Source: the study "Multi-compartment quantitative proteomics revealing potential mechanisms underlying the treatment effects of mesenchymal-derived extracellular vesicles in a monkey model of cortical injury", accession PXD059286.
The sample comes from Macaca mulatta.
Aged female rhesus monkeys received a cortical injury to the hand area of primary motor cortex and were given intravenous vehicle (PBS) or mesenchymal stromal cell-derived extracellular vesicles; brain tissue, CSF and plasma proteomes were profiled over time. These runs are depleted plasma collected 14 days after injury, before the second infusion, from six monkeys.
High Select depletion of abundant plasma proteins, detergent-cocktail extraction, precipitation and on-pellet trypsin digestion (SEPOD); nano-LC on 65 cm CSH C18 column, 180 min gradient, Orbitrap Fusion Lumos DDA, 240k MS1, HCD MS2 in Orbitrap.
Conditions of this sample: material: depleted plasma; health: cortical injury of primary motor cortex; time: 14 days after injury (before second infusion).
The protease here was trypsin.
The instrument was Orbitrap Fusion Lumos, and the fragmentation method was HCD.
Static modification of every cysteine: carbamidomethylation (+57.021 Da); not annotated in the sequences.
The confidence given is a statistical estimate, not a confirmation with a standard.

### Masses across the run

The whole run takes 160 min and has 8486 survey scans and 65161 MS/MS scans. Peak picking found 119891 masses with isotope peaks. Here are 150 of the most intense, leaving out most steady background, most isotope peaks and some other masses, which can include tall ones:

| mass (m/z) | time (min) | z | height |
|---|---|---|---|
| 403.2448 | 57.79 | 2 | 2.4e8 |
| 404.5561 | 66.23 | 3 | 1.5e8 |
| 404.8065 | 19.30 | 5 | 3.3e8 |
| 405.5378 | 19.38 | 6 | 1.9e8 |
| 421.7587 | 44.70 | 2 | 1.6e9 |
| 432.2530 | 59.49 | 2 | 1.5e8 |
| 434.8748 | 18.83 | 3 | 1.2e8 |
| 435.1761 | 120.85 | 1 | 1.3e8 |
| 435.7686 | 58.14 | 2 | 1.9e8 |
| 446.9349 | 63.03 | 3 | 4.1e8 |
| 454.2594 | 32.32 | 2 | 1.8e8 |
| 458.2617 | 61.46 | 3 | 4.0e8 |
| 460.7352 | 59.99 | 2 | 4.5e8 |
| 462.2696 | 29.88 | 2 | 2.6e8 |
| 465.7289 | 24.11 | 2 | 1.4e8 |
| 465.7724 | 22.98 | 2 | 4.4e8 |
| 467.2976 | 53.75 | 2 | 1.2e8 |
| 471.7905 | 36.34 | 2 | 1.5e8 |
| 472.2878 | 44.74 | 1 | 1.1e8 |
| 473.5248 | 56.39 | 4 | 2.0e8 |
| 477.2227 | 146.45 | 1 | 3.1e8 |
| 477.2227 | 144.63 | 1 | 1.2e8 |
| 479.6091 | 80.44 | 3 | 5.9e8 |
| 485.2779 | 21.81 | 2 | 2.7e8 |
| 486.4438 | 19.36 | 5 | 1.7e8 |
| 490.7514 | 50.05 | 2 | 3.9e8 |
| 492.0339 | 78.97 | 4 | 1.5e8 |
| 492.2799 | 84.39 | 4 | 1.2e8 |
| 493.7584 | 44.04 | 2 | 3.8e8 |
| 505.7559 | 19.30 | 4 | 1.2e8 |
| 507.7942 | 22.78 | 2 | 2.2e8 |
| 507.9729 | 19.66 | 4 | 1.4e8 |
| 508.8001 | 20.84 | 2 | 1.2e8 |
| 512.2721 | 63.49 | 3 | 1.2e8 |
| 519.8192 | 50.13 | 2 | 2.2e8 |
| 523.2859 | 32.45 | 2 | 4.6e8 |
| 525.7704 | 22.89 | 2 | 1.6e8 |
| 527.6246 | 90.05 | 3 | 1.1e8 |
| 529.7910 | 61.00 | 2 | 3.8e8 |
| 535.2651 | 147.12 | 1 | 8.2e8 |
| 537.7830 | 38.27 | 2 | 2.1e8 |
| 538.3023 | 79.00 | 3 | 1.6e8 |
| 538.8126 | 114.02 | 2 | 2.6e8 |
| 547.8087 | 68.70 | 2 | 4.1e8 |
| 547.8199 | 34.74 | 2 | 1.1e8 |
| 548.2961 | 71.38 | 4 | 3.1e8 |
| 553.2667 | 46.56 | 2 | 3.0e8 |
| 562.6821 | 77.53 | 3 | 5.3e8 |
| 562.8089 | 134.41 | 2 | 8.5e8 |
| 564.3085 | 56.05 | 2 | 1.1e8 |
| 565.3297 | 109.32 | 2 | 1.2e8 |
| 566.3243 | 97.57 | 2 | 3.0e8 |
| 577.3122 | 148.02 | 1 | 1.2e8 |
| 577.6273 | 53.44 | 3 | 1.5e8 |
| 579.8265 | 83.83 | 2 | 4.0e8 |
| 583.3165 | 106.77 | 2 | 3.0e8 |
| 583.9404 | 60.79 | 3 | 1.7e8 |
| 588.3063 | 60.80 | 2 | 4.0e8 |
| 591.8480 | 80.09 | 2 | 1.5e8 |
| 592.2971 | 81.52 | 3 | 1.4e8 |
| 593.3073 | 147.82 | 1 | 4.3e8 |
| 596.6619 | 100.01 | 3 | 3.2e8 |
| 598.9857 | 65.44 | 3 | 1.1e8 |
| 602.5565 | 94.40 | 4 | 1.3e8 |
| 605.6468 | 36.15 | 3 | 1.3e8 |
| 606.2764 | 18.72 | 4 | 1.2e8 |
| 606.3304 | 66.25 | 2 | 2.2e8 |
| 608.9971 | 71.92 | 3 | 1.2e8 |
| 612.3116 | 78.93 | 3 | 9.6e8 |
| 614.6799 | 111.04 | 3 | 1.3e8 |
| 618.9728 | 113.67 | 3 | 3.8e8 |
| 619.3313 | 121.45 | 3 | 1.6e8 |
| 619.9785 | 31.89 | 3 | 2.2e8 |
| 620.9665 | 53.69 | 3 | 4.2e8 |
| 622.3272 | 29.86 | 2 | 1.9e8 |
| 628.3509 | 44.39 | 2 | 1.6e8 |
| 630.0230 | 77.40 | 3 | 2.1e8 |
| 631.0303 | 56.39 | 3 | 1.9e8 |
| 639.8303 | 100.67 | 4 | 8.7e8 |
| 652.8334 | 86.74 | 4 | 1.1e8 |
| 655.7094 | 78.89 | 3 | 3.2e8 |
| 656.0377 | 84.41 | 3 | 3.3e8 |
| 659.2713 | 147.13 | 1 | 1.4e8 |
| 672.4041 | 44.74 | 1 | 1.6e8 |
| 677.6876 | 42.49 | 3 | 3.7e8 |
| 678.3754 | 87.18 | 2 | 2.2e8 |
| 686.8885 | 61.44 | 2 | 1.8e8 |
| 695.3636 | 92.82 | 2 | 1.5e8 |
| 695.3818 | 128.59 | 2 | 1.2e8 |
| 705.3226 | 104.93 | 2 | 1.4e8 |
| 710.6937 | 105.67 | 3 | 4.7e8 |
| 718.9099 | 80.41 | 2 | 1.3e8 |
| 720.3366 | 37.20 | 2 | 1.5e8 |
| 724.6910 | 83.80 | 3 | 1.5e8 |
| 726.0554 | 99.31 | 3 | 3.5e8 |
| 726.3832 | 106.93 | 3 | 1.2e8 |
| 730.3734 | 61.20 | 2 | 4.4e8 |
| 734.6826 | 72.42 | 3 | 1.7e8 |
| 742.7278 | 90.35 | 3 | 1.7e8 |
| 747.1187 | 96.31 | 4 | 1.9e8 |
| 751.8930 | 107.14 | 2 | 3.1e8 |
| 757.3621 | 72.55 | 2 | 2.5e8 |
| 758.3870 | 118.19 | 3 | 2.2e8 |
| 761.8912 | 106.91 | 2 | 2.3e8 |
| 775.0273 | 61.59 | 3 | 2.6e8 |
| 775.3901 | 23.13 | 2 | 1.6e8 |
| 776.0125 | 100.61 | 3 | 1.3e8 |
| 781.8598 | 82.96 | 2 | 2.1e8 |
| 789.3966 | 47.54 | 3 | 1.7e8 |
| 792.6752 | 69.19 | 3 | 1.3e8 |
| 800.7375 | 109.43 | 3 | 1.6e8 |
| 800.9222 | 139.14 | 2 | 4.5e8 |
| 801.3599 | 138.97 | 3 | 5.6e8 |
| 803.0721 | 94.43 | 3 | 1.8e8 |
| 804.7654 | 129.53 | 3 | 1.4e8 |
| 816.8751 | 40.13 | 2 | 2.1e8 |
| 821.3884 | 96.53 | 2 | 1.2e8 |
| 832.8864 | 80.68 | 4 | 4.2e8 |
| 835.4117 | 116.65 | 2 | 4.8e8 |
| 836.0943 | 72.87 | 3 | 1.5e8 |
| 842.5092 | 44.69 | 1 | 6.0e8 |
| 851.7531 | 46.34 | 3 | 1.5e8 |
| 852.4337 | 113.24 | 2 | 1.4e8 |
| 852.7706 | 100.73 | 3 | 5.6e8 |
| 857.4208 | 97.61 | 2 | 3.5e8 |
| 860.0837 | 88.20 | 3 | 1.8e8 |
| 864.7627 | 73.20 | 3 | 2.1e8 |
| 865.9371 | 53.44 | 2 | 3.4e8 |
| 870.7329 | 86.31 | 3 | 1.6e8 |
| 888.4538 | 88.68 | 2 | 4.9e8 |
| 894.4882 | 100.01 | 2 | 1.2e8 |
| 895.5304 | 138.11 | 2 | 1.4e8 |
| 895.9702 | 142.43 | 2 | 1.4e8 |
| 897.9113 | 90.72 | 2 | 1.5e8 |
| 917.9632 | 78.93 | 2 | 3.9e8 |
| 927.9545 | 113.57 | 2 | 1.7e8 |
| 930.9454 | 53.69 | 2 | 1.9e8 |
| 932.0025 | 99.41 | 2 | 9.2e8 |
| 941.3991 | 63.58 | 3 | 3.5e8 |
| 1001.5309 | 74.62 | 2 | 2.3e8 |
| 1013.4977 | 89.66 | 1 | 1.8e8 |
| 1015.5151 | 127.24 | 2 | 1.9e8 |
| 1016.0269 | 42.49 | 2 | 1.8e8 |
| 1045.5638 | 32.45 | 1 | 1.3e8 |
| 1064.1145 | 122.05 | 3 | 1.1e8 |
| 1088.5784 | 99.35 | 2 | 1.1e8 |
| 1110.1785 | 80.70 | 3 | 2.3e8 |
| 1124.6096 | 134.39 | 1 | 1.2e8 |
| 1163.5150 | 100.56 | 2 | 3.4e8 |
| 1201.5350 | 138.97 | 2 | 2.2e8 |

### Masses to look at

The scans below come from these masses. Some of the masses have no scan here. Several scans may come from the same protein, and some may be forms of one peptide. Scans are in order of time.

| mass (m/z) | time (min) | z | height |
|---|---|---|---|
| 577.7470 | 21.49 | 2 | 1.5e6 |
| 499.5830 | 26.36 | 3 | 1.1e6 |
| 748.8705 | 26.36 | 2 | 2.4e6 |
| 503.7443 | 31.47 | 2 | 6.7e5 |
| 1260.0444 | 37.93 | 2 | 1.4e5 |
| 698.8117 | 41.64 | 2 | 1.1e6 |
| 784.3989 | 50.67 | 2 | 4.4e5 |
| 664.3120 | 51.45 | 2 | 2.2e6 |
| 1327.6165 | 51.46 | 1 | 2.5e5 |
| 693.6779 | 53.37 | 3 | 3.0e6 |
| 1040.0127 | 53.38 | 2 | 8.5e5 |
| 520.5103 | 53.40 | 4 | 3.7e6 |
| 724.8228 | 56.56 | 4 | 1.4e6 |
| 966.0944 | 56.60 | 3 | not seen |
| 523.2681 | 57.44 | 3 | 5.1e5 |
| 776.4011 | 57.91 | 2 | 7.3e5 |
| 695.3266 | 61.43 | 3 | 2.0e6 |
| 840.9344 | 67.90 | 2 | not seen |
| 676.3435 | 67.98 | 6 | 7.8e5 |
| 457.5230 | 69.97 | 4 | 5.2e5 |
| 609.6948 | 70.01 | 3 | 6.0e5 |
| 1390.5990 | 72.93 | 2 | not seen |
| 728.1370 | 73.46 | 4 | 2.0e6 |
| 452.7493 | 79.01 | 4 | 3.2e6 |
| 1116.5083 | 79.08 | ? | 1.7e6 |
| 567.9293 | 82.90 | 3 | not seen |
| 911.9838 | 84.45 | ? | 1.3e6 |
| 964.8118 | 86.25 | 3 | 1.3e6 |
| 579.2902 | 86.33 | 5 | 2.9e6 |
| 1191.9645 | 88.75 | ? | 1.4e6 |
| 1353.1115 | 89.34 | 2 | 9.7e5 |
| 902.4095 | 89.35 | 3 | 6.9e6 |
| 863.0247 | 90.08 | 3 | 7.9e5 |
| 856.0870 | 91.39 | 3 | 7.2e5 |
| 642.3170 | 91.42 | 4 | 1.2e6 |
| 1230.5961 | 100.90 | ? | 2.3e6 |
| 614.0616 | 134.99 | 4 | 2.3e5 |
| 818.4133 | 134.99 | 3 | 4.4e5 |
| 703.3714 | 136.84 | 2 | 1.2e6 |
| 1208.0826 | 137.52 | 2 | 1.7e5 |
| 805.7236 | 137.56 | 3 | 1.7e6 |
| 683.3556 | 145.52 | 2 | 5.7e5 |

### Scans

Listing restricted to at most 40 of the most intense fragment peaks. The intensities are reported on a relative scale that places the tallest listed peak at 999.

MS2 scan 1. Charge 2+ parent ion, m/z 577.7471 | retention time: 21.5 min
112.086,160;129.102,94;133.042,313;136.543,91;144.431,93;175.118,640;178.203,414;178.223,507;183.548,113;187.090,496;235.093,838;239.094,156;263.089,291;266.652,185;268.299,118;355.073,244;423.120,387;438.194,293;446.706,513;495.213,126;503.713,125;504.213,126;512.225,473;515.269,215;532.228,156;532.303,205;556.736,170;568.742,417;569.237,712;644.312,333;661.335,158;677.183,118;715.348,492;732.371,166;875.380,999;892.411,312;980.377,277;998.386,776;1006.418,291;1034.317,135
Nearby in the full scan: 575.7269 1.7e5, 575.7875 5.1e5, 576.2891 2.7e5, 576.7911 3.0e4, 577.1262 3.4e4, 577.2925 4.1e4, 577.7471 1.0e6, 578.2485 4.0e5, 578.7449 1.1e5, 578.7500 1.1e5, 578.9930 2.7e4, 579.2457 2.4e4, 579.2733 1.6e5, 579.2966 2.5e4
First choice: MMCAESNRR
Confidence: secure, 99%
Next best: nothing close
From: Complement factor D (CFD, F6YBP7)
Ions assigned:
175.12,y1
532.30,y4
266.65,y4 2+
661.34,y5
732.37,y6
892.41,y7
446.71,y7 2+
512.23,y8 2+
263.09,b2
423.12,b3
980.38,b8
515.27,y4-NH3
644.31,y5-NH3
715.35,y6-NH3
875.38,y7-NH3
438.19,y7-NH3 2+
1006.42,y8-NH3
503.71,y8-NH3 2+
235.09,a2
568.74,precursor-H2O 2+
569.24,precursor-NH3 2+
112.09,Imm-R-NH3
133.04,Imm-C(cam)
504.21,y8-NH3 2+ isotope

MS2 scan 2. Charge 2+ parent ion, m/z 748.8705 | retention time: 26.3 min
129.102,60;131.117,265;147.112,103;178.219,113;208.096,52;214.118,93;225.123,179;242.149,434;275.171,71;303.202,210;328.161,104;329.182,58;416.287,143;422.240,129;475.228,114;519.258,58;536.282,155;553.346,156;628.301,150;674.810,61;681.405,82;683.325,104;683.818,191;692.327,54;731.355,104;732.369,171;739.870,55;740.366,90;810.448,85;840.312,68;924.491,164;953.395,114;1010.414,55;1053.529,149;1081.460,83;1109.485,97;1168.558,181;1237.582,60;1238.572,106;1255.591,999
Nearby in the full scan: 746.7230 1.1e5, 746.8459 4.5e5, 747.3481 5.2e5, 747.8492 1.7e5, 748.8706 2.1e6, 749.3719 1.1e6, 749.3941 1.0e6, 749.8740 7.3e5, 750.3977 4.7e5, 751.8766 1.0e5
First choice: LQSDENEQHLGVK
Confidence: secure, 99%
Next best: nothing close
From: Mannan-binding lectin serine protease 1 (MASP1, A0A5F8A9D1)
Ions assigned:
147.11,y1
303.20,y3
416.29,y4
553.35,y5
681.41,y6
810.45,y7
924.49,y8
1053.53,y9
1168.56,y10
1255.59,y11
628.30,y11 2+
692.33,y12 2+
242.15,b2
329.18,b3
1081.46,b9
129.10,y1-H2O
1237.58,y11-H2O
1238.57,y11-NH3
683.33,y12-H2O 2+
683.82,y12-NH3 2+
225.12,b2-NH3
739.87,precursor-H2O 2+
740.37,precursor-NH3 2+

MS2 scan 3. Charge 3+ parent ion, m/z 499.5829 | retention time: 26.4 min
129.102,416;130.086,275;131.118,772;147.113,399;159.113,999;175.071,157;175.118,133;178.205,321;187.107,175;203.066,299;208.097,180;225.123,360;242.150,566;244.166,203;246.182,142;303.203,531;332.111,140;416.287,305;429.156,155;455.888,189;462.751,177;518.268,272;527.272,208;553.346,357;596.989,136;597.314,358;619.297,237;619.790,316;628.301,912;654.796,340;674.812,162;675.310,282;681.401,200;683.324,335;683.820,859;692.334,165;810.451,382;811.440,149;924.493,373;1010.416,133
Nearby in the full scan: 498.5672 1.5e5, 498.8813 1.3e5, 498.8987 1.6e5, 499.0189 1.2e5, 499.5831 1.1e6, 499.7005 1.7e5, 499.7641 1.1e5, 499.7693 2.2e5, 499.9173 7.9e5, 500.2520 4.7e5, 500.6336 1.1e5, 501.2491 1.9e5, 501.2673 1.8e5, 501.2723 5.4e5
The same neutral mass as scan 2, at another charge and at about the same time. Recurring here: scan 2's y3, y4, y5, y6, y7, y8, y11 2+ and y12 2+.
First choice: LQSDENEQHLGVK
Confidence: secure, 99%
Next best: nothing close
From: Mannan-binding lectin serine protease 1 (MASP1, A0A5F8A9D1)
Ions assigned:
147.11,y1
246.18,y2
303.20,y3
416.29,y4
553.35,y5
681.40,y6
810.45,y7
924.49,y8
462.75,y8 2+
527.27,y9 2+
628.30,y11 2+
692.33,y12 2+
242.15,b2
129.10,y1-H2O
130.09,y1-NH3
518.27,y9-H2O 2+
619.30,y11-H2O 2+
619.79,y11-NH3 2+
683.32,y12-H2O 2+
683.82,y12-NH3 2+
225.12,b2-NH3
175.07,internal-SD-CO
203.07,internal-SD
332.11,internal-SDE

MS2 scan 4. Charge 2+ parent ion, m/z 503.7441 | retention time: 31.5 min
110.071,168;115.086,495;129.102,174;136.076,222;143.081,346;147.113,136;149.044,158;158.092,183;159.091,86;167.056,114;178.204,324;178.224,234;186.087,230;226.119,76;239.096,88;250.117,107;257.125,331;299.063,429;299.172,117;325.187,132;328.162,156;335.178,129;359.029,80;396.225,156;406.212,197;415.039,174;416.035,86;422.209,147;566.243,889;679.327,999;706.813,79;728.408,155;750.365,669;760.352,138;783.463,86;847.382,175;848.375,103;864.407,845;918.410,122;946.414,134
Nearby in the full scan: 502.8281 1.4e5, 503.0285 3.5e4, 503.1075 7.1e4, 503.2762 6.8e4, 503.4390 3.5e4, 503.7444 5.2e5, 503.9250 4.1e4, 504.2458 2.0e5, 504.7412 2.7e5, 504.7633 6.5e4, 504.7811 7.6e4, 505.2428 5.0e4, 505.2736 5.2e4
First choice: AANALCAGMK
Confidence: secure, 99%
Next best: nothing close
From: Fibrinogen C-terminal domain-containing protein (EGK_01516, G7ME81)
Ions assigned:
147.11,y1
335.18,y3
406.21,y4
566.24,y5
679.33,y6
750.37,y7
864.41,y8
143.08,b2
257.13,b3
328.16,b4
129.10,y1-H2O
847.38,y8-NH3
918.41,y9-NH3
115.09,a2
158.09,internal-AN-CO
186.09,internal-AN
299.17,internal-NAL

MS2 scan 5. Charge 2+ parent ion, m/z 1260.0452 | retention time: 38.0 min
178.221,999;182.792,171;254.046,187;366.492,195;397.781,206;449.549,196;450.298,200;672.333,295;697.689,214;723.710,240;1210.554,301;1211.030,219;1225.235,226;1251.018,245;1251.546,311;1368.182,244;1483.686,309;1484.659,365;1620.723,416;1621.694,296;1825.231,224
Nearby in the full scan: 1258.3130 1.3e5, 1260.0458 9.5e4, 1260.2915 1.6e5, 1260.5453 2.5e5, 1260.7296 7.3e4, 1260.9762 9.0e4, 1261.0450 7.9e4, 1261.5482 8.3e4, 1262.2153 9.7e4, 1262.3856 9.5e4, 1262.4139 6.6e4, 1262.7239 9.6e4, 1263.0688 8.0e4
First choice: VTGCNTEHHCIGGGGYFPESSPR
Confidence: uncertain, 60%
Next best: another sequence or form (uncertain, 40%)
From: Fibrinogen C-terminal domain-containing protein (EGK_01516, G7ME81), if the peptide is right
Ions assigned:
672.33,y6
1210.55,y12
1483.69,y14
1620.72,y15
1251.02,precursor-H2O 2+
1251.55,precursor-NH3 2+

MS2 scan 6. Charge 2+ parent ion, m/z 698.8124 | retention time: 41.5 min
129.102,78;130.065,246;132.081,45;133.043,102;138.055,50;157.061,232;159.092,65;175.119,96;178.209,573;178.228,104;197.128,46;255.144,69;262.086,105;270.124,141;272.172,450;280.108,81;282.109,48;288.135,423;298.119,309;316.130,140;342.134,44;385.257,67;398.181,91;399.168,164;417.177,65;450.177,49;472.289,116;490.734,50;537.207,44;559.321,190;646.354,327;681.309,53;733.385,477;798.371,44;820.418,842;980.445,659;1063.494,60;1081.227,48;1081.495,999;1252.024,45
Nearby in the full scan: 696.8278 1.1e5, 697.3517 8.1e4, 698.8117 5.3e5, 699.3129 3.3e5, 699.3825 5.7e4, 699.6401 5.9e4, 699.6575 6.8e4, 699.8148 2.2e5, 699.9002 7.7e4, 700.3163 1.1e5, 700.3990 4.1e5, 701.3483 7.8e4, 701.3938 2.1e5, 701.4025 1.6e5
First choice: EWTCSSSSSLPR
Confidence: secure, 99%
Next best: nothing close
From: Fibrinogen C-terminal domain-containing protein (EGK_01516, G7ME81)
Ions assigned:
175.12,y1
272.17,y2
385.26,y3
472.29,y4
559.32,y5
646.35,y6
733.39,y7
820.42,y8
980.45,y9
1081.50,y10
316.13,b2
417.18,b3
255.14,y2-NH3
1063.49,y10-H2O
298.12,b2-H2O
399.17,b3-H2O
288.14,a2
262.09,internal-TC
133.04,Imm-C(cam)
159.09,Imm-W

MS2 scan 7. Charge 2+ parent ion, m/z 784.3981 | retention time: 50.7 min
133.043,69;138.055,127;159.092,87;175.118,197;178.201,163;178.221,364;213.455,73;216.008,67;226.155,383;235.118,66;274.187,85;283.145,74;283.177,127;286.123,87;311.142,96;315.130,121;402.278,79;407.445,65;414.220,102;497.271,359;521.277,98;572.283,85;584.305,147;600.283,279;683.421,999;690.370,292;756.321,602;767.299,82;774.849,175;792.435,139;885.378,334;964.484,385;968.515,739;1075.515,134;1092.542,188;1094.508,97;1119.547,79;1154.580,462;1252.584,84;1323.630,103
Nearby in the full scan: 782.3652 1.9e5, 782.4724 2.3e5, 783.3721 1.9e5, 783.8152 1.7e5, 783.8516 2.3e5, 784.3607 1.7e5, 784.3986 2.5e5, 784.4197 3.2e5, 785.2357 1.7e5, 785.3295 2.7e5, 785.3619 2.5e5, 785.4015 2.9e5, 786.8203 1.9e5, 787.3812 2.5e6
First choice: MGPKGEP[+15.9949]GDPANLLR
Confidence: uncertain, 40%
Next best: another sequence or form (uncertain, 60%)
From: Ficolin 3 (FCN3, A0A5F7ZYX8), if the peptide is right
Ions assigned:
175.12,y1
683.42,y6
968.52,y9
1154.58,y11
690.37,y13 2+
286.12,b3
414.22,b4
600.28,b6
885.38,b9
572.28,a6
226.16,internal-PK
283.18,internal-GPK

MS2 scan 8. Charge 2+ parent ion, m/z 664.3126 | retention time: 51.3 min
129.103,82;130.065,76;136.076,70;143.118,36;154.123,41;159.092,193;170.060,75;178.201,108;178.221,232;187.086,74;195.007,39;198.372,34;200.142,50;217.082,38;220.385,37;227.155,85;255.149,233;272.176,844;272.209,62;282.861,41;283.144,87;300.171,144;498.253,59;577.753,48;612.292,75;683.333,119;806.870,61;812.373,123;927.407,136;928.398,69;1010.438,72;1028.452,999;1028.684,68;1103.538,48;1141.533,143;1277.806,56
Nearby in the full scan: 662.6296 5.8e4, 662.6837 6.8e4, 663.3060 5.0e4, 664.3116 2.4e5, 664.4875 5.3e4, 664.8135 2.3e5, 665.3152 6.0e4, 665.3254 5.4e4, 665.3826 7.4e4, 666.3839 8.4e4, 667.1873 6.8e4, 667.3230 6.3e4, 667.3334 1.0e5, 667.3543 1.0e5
First choice: WITDEANTYSK
Confidence: secure, 99%
Next best: nothing close
From: Fibrinogen C-terminal domain-containing protein (EGK_01516, G7ME81)
Ions assigned:
498.25,y4
612.29,y5
683.33,y6
812.37,y7
927.41,y8
1028.45,y9
1141.53,y10
300.17,b2
129.10,y1-H2O
1010.44,y9-H2O
272.18,a2
217.08,internal-TD
136.08,Imm-Y
159.09,Imm-W

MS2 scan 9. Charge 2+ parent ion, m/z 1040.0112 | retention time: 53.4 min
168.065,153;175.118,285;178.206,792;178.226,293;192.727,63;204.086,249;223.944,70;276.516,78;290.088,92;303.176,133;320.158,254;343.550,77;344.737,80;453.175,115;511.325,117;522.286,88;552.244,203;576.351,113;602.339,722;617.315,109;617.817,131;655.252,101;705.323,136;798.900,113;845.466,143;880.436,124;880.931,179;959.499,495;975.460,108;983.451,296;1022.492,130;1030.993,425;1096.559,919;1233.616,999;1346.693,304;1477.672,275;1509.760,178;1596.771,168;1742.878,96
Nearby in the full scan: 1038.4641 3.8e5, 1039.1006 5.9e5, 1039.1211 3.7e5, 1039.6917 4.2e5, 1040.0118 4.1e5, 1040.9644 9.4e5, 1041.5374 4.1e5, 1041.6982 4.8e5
First choice: YGVYSYIHHNKDWIQR
Confidence: secure, 99%
Next best: nothing close
From: Mannan-binding lectin serine protease 1 (MASP1, A0A5F8A9D1)
Ions assigned:
175.12,y1
303.18,y2
602.34,y4
845.47,y6
959.50,y7
1096.56,y8
1233.62,y9
617.32,y9 2+
1346.69,y10
1509.76,y11
1596.77,y12
798.90,y12 2+
880.44,y13 2+
320.16,b3
983.45,b8
1477.67,b12
552.24,b5-H2O
1030.99,precursor-H2O 2+
617.82,y9 2+ isotope
880.93,y13 2+ isotope

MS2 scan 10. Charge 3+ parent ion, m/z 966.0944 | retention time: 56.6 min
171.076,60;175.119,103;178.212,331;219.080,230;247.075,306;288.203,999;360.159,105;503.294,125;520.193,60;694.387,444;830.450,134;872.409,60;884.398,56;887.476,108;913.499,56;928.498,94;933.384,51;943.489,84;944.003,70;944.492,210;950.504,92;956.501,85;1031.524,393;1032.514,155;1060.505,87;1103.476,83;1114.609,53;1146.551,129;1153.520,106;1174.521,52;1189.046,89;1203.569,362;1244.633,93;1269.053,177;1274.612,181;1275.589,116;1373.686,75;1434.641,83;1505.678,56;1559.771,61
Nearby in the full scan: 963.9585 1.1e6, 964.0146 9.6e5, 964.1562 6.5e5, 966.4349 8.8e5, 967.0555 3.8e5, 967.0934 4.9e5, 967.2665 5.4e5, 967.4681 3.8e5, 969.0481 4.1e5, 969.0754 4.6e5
First choice: DMICAGEKEGGKDACAGDSGGPMVTLNR
Confidence: secure, 99%
Next best: nothing close
From: Mannan-binding lectin serine protease 1 (MASP1, A0A5F8A9D1)
Ions assigned:
175.12,y1
503.29,y4
830.45,y7
887.48,y8
944.49,y9
1031.52,y10
1146.55,y11
1203.57,y12
1274.61,y13
1434.64,y14
1505.68,y15
1060.51,y21 2+
1153.52,y23 2+
1189.05,y24 2+
1269.05,y25 2+
247.08,b2
360.16,b3
520.19,b4
933.38,b18 2+
219.08,a2

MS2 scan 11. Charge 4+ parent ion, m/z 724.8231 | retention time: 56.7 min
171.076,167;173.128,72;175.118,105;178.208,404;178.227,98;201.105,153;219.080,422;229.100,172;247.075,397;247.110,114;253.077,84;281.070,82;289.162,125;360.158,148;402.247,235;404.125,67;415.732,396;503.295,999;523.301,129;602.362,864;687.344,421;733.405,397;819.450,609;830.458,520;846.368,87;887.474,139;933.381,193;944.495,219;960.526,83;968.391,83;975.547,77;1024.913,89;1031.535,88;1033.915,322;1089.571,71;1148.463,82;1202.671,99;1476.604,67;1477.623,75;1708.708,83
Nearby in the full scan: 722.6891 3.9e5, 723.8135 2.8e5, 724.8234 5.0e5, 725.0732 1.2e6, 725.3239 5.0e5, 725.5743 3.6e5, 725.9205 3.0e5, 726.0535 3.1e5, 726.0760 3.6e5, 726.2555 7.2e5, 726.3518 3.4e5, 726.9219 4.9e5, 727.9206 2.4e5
Same neutral mass as scan 10, in a different charge state and at about the same time. Shared peaks include that scan's b3, b18 2+, y1, y4, y7, y8, y9 and y10.
First choice: DMICAGEKEGGKDACAGDSGGPMVTLNR
Confidence: probable, 90%
Next best: nothing close
From: Mannan-binding lectin serine protease 1 (MASP1, A0A5F8A9D1)
Ions assigned:
175.12,y1
289.16,y2
402.25,y3
503.30,y4
602.36,y5
733.41,y6
830.46,y7
415.73,y7 2+
887.47,y8
944.50,y9
1031.54,y10
846.37,y25 3+
247.08,b2
360.16,b3
1148.46,b11
933.38,b18 2+
1033.92,b21 2+
968.39,b19-NH3 2+
1024.91,b21-H2O 2+
219.08,a2
201.11,internal-PM-CO
229.10,internal-PM
404.13,internal-CAGD

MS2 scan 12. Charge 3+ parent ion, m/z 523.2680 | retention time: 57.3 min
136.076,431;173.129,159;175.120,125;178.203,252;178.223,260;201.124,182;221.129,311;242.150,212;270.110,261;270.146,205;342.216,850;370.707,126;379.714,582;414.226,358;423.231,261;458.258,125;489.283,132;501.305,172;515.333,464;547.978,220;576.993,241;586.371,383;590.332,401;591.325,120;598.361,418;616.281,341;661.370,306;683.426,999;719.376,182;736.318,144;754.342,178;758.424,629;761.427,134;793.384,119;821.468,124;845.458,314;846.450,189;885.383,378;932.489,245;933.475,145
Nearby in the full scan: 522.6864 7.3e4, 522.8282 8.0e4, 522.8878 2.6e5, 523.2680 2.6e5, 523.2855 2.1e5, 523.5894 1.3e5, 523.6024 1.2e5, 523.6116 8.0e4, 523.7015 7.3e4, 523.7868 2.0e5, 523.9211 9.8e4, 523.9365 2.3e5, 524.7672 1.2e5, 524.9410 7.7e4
First choice: M[+15.9949]GPKGEPGDPANLLR
Confidence: probable, 90%
Next best: nothing close
From: Ficolin 3 (FCN3, A0A5F7ZYX8)
Ions assigned:
175.12,y1
515.33,y4
586.37,y5
683.43,y6
342.22,y6 2+
616.28,b6
885.38,b9
270.11,internal-PGD

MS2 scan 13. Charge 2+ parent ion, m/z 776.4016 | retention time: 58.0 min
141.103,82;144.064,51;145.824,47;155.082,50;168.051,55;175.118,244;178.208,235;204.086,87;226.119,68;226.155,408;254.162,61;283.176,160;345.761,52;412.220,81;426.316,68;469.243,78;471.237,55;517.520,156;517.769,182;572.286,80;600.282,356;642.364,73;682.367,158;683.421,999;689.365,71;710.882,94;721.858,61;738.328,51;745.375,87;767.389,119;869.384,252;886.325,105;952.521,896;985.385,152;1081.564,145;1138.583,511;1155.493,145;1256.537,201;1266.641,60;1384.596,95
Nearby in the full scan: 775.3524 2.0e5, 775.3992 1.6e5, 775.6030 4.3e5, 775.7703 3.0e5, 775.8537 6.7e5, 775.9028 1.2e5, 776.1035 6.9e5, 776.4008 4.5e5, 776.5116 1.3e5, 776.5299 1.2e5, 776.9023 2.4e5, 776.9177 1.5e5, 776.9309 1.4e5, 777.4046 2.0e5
Relative to scan 12, the neutral mass is about 15.99 Da lighter. The peaks in common include scan 12's y1 and y6. Moved by the same mass: scan 12's b6 to 600.28, b9 to 869.38.
First choice: MGPKGEPGDPANLLR
Confidence: secure, 99%
Next best: nothing close
From: Ficolin 3 (FCN3, A0A5F7ZYX8)
Ions assigned:
175.12,y1
683.42,y6
952.52,y9
1081.56,y10
1138.58,y11
682.37,y13 2+
710.88,y14 2+
471.24,b5
600.28,b6
869.38,b9
572.29,a6
767.39,precursor-H2O 2+
155.08,internal-GP
226.16,internal-PK
283.18,internal-GPK
412.22,internal-PKGE

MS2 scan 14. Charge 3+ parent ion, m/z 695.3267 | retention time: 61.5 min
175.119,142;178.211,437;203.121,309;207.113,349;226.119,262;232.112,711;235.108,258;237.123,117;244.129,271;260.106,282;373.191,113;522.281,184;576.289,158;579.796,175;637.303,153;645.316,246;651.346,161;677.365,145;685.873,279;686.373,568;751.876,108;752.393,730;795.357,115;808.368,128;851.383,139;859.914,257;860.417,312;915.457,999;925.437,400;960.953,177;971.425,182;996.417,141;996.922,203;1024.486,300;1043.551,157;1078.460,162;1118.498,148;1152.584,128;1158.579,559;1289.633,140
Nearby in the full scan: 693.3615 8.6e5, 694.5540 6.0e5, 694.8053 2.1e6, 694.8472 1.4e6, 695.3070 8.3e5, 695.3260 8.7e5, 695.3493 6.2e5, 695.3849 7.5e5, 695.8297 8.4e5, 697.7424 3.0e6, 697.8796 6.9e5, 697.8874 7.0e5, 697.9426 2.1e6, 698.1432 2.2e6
First choice: YAMSEAAAHKYGIDWASGR
Confidence: secure, 99%
Next best: nothing close
From: Ficolin 3 (FCN3, A0A5F7ZYX8)
Ions assigned:
175.12,y1
576.29,y5
1024.49,y9
1152.58,y10
1289.63,y11
645.32,y11 2+
751.88,y14 2+
859.91,y16 2+
925.44,y17 2+
960.95,y18 2+
235.11,b2
207.11,a2
860.42,y16 2+ isotope
Probably mixed in: VMDKYTFELSR [z=2] - b5 637.30, y5 651.35, y6 752.39, y7 915.46, y8 1043.55, y9 1158.58

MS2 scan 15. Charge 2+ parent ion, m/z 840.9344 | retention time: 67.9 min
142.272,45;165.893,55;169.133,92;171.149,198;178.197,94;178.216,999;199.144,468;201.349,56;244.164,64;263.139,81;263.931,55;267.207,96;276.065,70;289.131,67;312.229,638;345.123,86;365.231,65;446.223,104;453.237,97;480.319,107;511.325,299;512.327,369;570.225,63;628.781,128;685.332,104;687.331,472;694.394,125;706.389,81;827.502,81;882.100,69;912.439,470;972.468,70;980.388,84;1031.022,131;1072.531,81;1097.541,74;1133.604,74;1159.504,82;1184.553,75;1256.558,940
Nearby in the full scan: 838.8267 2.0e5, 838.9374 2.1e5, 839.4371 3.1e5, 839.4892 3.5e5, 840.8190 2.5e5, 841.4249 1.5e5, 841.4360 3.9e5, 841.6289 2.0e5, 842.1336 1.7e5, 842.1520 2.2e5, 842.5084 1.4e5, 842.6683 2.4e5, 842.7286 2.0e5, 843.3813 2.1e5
First choice: VVLLPSCPGAPGSP[+15.9949]GEK
Confidence: outside chance, 35%
Next best: another sequence or form (favoured, 65%)
From: Ficolin 3 (FCN3, A0A5F7ZYX8), if the peptide is right
Ions assigned:
446.22,y4
687.33,y7
912.44,y10
1159.50,y12
1256.56,y13
628.78,y13 2+
685.33,y14 2+
199.14,b2
312.23,b3
171.15,a2
345.12,internal-PSC

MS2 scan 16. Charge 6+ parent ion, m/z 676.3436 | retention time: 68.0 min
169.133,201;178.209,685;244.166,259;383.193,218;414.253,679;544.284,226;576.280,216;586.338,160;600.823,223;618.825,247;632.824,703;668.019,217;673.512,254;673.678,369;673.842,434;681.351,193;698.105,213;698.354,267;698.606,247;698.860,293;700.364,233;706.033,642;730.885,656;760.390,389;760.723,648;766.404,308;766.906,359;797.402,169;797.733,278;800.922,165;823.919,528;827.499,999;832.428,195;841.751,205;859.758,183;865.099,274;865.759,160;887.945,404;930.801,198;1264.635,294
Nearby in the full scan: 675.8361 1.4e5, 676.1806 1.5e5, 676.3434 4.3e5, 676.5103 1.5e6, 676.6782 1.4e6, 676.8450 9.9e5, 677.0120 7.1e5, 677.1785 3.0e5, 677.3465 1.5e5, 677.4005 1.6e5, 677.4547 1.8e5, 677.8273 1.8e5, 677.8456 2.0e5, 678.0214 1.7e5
First choice: no confident match

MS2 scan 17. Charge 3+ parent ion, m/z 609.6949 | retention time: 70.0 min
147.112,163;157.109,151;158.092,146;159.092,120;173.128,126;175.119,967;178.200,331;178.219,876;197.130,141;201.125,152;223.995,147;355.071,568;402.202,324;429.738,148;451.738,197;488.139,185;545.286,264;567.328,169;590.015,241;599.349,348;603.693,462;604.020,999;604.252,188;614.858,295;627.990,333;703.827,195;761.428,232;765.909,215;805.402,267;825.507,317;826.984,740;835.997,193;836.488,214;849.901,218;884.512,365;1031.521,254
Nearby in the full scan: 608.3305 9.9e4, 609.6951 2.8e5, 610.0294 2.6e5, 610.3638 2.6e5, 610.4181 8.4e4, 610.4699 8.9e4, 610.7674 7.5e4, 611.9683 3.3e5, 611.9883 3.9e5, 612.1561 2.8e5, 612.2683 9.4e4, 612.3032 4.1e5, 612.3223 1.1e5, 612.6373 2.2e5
First choice: RPDRLQHVLLPVLDR
Confidence: probable, 90%
Next best: nothing close
From: Complement factor D (CFD, F6YBP7)
Ions assigned:
175.12,y1
599.35,y5
825.51,y7
836.00,y14 2+
614.86,b10 2+
826.98,b14 2+
157.11,y1-H2O
158.09,y1-NH3
603.69,precursor-H2O 3+
604.02,precursor-NH3 3+

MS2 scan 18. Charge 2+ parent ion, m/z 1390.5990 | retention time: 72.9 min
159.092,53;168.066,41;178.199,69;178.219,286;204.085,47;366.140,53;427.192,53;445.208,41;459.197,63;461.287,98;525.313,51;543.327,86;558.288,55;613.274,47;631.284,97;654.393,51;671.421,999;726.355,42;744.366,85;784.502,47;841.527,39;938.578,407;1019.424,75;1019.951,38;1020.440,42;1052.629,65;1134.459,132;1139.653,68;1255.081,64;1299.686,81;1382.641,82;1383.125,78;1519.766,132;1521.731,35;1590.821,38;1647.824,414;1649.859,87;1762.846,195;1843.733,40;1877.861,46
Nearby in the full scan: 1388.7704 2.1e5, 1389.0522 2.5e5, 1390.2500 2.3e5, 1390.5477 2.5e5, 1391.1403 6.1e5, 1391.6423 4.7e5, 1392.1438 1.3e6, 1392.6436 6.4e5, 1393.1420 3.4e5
First choice: no confident match

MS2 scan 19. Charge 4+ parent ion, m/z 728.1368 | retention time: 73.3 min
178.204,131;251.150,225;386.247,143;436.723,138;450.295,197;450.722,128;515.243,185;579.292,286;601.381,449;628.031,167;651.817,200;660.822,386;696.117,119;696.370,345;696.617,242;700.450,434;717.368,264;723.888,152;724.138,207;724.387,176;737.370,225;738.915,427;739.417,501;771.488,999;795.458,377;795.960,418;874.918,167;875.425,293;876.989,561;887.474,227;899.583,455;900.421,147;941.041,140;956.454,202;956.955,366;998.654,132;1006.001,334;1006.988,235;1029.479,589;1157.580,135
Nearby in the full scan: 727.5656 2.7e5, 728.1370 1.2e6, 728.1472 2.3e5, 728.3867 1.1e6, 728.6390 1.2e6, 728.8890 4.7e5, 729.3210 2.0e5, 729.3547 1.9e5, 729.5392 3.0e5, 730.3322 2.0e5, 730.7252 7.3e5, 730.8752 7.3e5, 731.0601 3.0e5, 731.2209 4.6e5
First choice: none found

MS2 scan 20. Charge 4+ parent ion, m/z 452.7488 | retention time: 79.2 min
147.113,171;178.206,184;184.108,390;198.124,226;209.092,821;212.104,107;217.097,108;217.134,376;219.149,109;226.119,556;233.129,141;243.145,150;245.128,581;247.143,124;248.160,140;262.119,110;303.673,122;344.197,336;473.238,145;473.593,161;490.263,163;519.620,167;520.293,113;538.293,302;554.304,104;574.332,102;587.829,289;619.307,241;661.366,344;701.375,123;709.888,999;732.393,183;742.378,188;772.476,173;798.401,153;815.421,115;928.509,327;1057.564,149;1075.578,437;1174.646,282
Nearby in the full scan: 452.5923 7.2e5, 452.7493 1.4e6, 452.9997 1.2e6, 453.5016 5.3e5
First choice: EEVLTSRLFVQCKAK
Confidence: probable, 90%
Next best: nothing close
From: NFATC2-interacting protein (NFATC2IP, F7F810)
Ions assigned:
147.11,y1
815.42,b7
928.51,b8
1075.58,b9
538.29,b9 2+
1174.65,b10
587.83,b10 2+
245.13,y4-NH3 2+
798.40,b7-NH3
1057.56,b9-H2O

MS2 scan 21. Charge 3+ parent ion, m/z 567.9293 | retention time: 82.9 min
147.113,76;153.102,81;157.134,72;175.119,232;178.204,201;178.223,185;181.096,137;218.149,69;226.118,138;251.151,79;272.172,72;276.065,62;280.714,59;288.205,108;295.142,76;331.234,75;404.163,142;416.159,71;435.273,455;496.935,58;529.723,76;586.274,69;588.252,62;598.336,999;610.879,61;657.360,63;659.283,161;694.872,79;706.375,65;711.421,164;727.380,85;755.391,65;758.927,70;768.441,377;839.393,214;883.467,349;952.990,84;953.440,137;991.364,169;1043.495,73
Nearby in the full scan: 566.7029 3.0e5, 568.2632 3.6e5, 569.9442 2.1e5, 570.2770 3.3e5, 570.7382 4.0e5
First choice: DKCPSACDGLYFLR
Confidence: secure, 99%
Next best: nothing close
From: Fibrinogen C-terminal domain-containing protein (EGK_01516, G7ME81)
Ions assigned:
175.12,y1
288.21,y2
435.27,y3
598.34,y4
711.42,y5
768.44,y6
883.47,y7
1043.50,y8
404.16,b3
588.25,b5
659.28,b6
991.36,b9
226.12,b2-H2O
276.07,internal-CD
416.16,internal-CPSA

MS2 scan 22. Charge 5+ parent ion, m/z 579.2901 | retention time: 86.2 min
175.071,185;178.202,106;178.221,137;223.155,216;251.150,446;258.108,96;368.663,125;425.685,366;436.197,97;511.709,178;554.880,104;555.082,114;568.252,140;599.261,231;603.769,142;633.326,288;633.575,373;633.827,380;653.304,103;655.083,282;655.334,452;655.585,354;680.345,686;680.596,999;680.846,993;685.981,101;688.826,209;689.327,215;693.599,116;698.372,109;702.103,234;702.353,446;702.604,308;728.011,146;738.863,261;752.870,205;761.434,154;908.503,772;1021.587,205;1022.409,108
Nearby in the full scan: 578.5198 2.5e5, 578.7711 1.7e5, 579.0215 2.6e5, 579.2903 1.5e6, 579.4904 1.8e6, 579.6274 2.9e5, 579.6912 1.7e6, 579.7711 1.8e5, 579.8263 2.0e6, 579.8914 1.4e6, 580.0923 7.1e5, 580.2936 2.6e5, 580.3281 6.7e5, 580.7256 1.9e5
First choice: SSTSPDRIFFHLKAVALGDGGHYTCR
Confidence: uncertain, 40%
Next best: another sequence or form (uncertain, 60%)
Ions assigned:
436.20,y3
599.26,y4
368.66,y5 2+
425.69,y7 2+
1022.41,y9
511.71,y9 2+
568.25,y10 2+
603.77,y11 2+
653.30,y12 2+
688.83,y13 2+
752.87,y14 2+
175.07,b2
258.11,b3-H2O
689.33,y13 2+ isotope

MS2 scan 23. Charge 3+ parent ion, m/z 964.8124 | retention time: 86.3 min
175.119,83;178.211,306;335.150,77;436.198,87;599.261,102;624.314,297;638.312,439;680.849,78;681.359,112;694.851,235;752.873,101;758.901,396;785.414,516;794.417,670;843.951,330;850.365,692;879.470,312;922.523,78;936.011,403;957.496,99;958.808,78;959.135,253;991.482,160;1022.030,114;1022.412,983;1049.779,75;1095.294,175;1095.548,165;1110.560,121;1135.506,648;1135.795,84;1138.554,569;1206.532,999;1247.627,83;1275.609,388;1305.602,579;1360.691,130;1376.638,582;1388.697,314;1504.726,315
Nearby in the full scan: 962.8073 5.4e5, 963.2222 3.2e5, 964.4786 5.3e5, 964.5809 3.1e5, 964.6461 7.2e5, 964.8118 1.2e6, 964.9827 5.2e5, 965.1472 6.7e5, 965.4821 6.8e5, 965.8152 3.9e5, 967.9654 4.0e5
First choice: SSTSPDRIFFHLKAVALGDGGHYTCR
Confidence: favoured, 75%
Next best: another sequence or form (outside chance, 25%)
Ions assigned:
175.12,y1
335.15,y2
436.20,y3
599.26,y4
850.37,y7
1022.41,y9
1135.51,y10
1206.53,y11
1305.60,y12
1376.64,y13
1504.73,y14
752.87,y14 2+
991.48,b9
1138.55,b10
1275.61,b11
638.31,b11 2+
1388.70,b12
694.85,b12 2+
758.90,b13 2+
794.42,b14 2+
843.95,b15 2+
879.47,b16 2+
936.01,b17 2+
1022.03,b19 2+
785.41,b14-H2O 2+
1110.56,a10
958.81,precursor-H2O 3+
959.14,precursor-NH3 3+

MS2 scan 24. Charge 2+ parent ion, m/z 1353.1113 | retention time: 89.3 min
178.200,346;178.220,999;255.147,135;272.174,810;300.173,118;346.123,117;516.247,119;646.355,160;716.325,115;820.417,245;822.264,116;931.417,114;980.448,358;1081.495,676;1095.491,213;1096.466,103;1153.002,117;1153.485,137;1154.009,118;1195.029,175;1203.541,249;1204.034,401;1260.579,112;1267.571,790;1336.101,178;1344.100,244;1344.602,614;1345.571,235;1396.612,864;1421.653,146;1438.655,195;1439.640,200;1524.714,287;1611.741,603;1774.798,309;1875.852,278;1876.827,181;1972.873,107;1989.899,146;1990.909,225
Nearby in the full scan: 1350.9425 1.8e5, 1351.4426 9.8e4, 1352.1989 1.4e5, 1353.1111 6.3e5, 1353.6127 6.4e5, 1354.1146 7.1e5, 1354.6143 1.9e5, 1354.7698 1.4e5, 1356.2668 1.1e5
Compared with scan 6, this peptide measures about 1308.60 Da heavier. The peaks in common include that scan's y2, y6, y8, y9 and y10.
First choice: WITDEANTYSKEWTCSSSSSLPR
Confidence: secure, 99%
Next best: nothing close
From: Fibrinogen C-terminal domain-containing protein (EGK_01516, G7ME81)
Ions assigned:
272.17,y2
646.36,y6
820.42,y8
980.45,y9
1081.50,y10
1267.57,y11
1396.61,y12
1524.71,y13
1611.74,y14
1774.80,y15
1875.85,y16
1989.90,y17
1095.49,y19 2+
1153.00,y20 2+
1203.54,y21 2+
300.17,b2
516.25,b4
716.33,b6
931.42,b8
1438.66,b12
255.15,y2-NH3
1195.03,y21-NH3 2+
1344.10,precursor-H2O 2+
1344.60,precursor-NH3 2+
346.12,internal-TDE
1204.03,y21 2+ isotope
1990.91,y17 isotope

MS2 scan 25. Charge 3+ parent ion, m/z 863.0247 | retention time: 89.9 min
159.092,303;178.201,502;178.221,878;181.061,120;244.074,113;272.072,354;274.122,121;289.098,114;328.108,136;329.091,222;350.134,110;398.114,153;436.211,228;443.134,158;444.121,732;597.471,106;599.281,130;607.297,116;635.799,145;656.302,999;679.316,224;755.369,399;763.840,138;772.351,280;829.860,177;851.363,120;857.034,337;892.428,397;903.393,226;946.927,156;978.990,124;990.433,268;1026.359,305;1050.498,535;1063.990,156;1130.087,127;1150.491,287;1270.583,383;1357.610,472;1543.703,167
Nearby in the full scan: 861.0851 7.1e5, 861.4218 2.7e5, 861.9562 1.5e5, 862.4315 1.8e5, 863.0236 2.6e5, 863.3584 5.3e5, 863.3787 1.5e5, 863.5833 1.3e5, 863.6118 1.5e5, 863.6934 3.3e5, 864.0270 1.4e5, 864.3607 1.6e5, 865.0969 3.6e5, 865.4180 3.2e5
First choice: QCGDFSSFDWSGYGTHVGYSSSR
Confidence: secure, 99%
Next best: nothing close
From: Fibrinogen C-terminal domain-containing protein (EGK_01516, G7ME81)
Ions assigned:
436.21,y4
599.28,y5
656.30,y6
755.37,y7
892.43,y8
1050.50,y10
1270.58,y12
635.80,y12 2+
1357.61,y13
679.32,y13 2+
1543.70,y14
772.35,y14 2+
829.86,y15 2+
903.39,y16 2+
946.93,y17 2+
990.43,y18 2+
289.10,b2
763.84,y14-NH3 2+
272.07,b2-NH3
328.11,b3-H2O
329.09,b3-NH3
443.13,b4-H2O
444.12,b4-NH3
1026.36,b9-H2O
857.03,precursor-H2O 3+
350.13,internal-DFS
159.09,Imm-W

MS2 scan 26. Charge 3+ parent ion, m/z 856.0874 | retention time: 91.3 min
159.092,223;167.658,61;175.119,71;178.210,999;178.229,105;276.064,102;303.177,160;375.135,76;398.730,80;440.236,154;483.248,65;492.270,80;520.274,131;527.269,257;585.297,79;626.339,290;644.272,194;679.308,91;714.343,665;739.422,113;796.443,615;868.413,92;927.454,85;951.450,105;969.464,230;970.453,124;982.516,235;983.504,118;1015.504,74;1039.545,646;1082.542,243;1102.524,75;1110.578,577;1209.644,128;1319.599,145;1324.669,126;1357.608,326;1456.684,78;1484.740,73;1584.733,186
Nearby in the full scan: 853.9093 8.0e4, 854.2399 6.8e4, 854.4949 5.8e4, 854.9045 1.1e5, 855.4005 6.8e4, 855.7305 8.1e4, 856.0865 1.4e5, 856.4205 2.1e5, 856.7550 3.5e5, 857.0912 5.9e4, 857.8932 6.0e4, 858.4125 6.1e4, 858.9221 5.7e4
First choice: VDRDVEPGTLCDVAGWGIVSHAGR
Confidence: secure, 99%
Next best: nothing close
From: Complement factor D (CFD, F6YBP7)
Ions assigned:
175.12,y1
303.18,y3
440.24,y4
527.27,y5
626.34,y6
739.42,y7
796.44,y8
398.73,y8 2+
982.52,y9
1039.55,y10
520.27,y10 2+
1110.58,y11
1209.64,y12
1324.67,y13
585.30,b5
714.34,b6
868.41,b8
969.46,b9
1082.54,b10
1357.61,b12
679.31,b12 2+
1456.68,b13
1584.73,b15
483.25,y9-NH3 2+
951.45,b9-H2O
276.06,internal-CD
375.14,internal-CDV
644.27,internal-PGTLCD
159.09,Imm-W

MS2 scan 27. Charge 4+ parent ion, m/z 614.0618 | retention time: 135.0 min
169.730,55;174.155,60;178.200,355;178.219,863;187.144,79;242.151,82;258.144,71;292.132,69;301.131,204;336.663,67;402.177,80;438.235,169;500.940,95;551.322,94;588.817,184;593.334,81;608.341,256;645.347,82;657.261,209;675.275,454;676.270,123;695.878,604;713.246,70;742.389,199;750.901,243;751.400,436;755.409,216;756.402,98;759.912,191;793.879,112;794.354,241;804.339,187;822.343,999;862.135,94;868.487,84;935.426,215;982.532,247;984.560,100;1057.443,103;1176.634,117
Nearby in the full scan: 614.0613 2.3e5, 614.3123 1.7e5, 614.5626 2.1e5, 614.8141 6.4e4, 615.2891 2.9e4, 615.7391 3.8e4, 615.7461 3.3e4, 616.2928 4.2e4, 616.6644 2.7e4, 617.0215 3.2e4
First choice: YHTDTGFLQTLGHNLFGLYQK
Confidence: secure, 99%
Next best: nothing close
From: Fibrinogen C-terminal domain-containing protein (EGK_01516, G7ME81)
Ions assigned:
438.24,y3
551.32,y4
608.34,y5
755.41,y6
868.49,y7
982.53,y8
1176.63,y10
588.82,y10 2+
645.35,y11 2+
695.88,y12 2+
759.91,y13 2+
301.13,b2
402.18,b3
675.28,b6
822.34,b7
935.43,b8
258.14,y2-NH3
750.90,y13-H2O 2+
751.40,y13-NH3 2+
657.26,b6-H2O
804.34,b7-H2O
794.35,a7
242.15,internal-LQ
292.13,internal-YQ

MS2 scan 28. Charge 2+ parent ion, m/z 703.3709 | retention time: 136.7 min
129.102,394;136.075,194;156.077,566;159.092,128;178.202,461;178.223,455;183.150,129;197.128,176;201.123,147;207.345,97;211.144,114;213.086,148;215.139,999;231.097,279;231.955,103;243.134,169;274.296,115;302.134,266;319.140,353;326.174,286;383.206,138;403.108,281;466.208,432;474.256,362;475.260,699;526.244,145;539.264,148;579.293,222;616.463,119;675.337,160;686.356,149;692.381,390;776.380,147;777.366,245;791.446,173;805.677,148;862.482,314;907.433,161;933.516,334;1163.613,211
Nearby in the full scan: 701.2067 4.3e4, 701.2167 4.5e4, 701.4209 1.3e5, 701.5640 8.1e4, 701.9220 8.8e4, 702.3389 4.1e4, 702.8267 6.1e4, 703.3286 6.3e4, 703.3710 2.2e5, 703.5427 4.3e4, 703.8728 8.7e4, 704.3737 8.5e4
First choice: EITEAAVLLFYH
Confidence: secure, 99%
Next best: nothing close
From: Fibrinogen C-terminal domain-containing protein (EGK_01516, G7ME81)
Ions assigned:
156.08,y1
319.14,y2
466.21,y3
579.29,y4
692.38,y5
791.45,y6
862.48,y7
933.52,y8
1163.61,y10
243.13,b2
326.17,b3-H2O
526.24,b5-H2O
215.14,a2
213.09,internal-TE-H2O
231.10,internal-TE
302.13,internal-TEA
136.08,Imm-Y

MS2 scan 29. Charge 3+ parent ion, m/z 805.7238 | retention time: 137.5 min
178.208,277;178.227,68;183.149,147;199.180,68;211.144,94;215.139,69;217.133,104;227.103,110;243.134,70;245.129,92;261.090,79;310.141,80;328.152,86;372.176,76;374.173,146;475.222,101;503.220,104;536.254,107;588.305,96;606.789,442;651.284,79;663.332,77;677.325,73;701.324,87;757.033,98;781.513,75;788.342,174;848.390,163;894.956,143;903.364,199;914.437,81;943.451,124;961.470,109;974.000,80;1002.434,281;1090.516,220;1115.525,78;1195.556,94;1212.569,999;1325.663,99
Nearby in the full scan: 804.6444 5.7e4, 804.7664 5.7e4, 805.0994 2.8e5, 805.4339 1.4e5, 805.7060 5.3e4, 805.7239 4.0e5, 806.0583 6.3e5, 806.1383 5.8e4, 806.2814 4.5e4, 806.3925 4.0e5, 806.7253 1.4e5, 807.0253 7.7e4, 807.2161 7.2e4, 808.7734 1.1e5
First choice: FPETLMEIEIPIVDHDTCQK
Confidence: secure, 98%
Next best: nothing close
From: Mannan-binding lectin serine protease 1 (MASP1, A0A5F8A9D1)
Ions assigned:
536.25,y4
651.28,y5
788.34,y6
903.36,y7
1002.43,y8
1115.53,y9
1212.57,y10
606.79,y10 2+
1325.66,y11
663.33,y11 2+
914.44,y15 2+
245.13,b2
374.17,b3
475.22,b4
588.31,b5
848.39,b7
961.47,b8
1090.52,b9
1195.56,y10-NH3
943.45,b8-H2O
217.13,a2
183.15,internal-IP-CO
211.14,internal-IP
215.14,internal-TL
227.10,internal-PE
243.13,internal-EI
261.09,internal-ME
310.14,internal-PET-H2O
328.15,internal-PET
372.18,internal-EIE
503.22,internal-MEIE
677.33,internal-PIVDHD
701.32,internal-PETLME

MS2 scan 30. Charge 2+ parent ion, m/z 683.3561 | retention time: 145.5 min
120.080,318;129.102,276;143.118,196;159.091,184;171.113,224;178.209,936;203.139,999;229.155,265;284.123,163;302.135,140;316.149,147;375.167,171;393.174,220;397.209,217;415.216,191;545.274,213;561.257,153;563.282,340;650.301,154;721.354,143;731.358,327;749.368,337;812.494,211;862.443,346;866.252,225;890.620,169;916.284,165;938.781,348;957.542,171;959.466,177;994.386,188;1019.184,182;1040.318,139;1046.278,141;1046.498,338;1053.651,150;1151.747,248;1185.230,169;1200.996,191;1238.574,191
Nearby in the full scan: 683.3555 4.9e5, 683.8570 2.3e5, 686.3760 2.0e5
First choice: VASYAAWIDSVLA
Confidence: probable, 90%
Next best: nothing close
From: Complement factor D (CFD, F6YBP7)
Ions assigned:
203.14,y2
171.11,b2
563.28,b6
749.37,b7
862.44,b8
545.27,b6-H2O
731.36,b7-H2O
959.47,b9-H2O
1046.50,b10-H2O
143.12,a2
284.12,internal-DSV-H2O
302.14,internal-DSV
316.15,internal-IDS
393.17,internal-ASYA
415.22,internal-IDSV
159.09,Imm-W

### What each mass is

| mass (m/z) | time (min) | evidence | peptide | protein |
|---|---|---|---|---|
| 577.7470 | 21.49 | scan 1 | MMCAESNRR | CFD |
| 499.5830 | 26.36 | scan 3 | LQSDENEQHLGVK | MASP1 |
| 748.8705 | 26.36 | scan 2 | LQSDENEQHLGVK | MASP1 |
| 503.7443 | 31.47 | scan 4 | AANALCAGMK | Fibrinogen C-terminal domain-containing protein (G7ME81) |
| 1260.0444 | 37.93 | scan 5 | VTGCNTEHHCIGGGGYFPESSPR (uncertain) | Fibrinogen C-terminal domain-containing protein (G7ME81), if the peptide is right |
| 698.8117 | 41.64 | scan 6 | EWTCSSSSSLPR | Fibrinogen C-terminal domain-containing protein (G7ME81) |
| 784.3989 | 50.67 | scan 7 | MGPKGEP[+15.9949]GDPANLLR (only a guess) | FCN3, if the peptide is right |
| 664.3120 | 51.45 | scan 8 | WITDEANTYSK | Fibrinogen C-terminal domain-containing protein (G7ME81) |
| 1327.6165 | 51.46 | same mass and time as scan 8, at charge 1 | WITDEANTYSK | Fibrinogen C-terminal domain-containing protein (G7ME81) |
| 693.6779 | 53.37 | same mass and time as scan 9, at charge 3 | YGVYSYIHHNKDWIQR | MASP1 |
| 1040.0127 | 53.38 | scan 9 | YGVYSYIHHNKDWIQR | MASP1 |
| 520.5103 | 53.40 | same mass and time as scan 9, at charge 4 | YGVYSYIHHNKDWIQR | MASP1 |
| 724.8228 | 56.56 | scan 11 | DMICAGEKEGGKDACAGDSGGPMVTLNR | MASP1 |
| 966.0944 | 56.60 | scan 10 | DMICAGEKEGGKDACAGDSGGPMVTLNR | MASP1 |
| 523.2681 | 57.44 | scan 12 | M[+15.9949]GPKGEPGDPANLLR | FCN3 |
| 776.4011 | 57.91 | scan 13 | MGPKGEPGDPANLLR | FCN3 |
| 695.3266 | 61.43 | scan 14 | YAMSEAAAHKYGIDWASGR | FCN3 |
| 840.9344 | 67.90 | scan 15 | VVLLPSCPGAPGSP[+15.9949]GEK (only a guess) | FCN3, if the peptide is right |
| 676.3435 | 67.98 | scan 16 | not assigned | - |
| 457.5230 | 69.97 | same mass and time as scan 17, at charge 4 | RPDRLQHVLLPVLDR | CFD |
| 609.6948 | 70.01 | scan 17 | RPDRLQHVLLPVLDR | CFD |
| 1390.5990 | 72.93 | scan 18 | not assigned | - |
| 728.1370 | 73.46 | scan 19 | not assigned | - |
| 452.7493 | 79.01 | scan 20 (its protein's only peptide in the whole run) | EEVLTSRLFVQCKAK | NFATC2IP (rests on one peptide) |
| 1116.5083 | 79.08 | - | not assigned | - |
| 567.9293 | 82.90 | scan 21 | DKCPSACDGLYFLR | Fibrinogen C-terminal domain-containing protein (G7ME81) |
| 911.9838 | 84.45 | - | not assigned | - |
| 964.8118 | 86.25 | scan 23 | SSTSPDRIFFHLKAVALGDGGHYTCR (uncertain) | - |
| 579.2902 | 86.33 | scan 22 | SSTSPDRIFFHLKAVALGDGGHYTCR (only a guess) | - |
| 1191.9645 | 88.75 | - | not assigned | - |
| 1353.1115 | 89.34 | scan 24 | WITDEANTYSKEWTCSSSSSLPR | Fibrinogen C-terminal domain-containing protein (G7ME81) |
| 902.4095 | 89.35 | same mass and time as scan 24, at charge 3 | WITDEANTYSKEWTCSSSSSLPR | Fibrinogen C-terminal domain-containing protein (G7ME81) |
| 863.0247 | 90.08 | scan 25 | QCGDFSSFDWSGYGTHVGYSSSR | Fibrinogen C-terminal domain-containing protein (G7ME81) |
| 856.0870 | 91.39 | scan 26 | VDRDVEPGTLCDVAGWGIVSHAGR | CFD |
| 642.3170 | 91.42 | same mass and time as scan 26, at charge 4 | VDRDVEPGTLCDVAGWGIVSHAGR | CFD |
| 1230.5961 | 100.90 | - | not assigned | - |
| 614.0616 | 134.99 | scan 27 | YHTDTGFLQTLGHNLFGLYQK | Fibrinogen C-terminal domain-containing protein (G7ME81) |
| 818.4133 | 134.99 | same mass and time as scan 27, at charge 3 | YHTDTGFLQTLGHNLFGLYQK | Fibrinogen C-terminal domain-containing protein (G7ME81) |
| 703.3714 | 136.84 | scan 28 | EITEAAVLLFYH | Fibrinogen C-terminal domain-containing protein (G7ME81) |
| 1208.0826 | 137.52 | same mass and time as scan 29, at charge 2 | FPETLMEIEIPIVDHDTCQK | MASP1 |
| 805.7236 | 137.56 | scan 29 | FPETLMEIEIPIVDHDTCQK | MASP1 |
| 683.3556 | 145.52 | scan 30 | VASYAAWIDSVLA | CFD |

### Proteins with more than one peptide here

- Scans 1, 17, 26 and 30: 4 peptides of Complement factor D (CFD, F6YBP7). These scans cover residues 145-183, 200-208 and 248-260 of its 260 residues.
- Scans 2, 3, 9, 10, 11 and 29: 4 peptides of Mannan-binding lectin serine protease 1 (MASP1, A0A5F8A9D1). These scans cover residues 524-536, 597-616, 628-655 and 678-693 of its 699 residues.
- Scans 4, 6, 8, 21, 24, 25, 27 and 28: 8 peptides of Fibrinogen C-terminal domain-containing protein (EGK_01516, G7ME81). These scans cover residues 17-39, 46-59, 169-189, 246-255 and 279-313 of its 313 residues. Scan 5 may belong here too.
- Scans 12, 13 and 14: 2 peptides of Ficolin 3 (FCN3, A0A5F7ZYX8). These scans cover residues 92-106 and 288-306 of its 320 residues. Scans 7 and 15 may belong here too.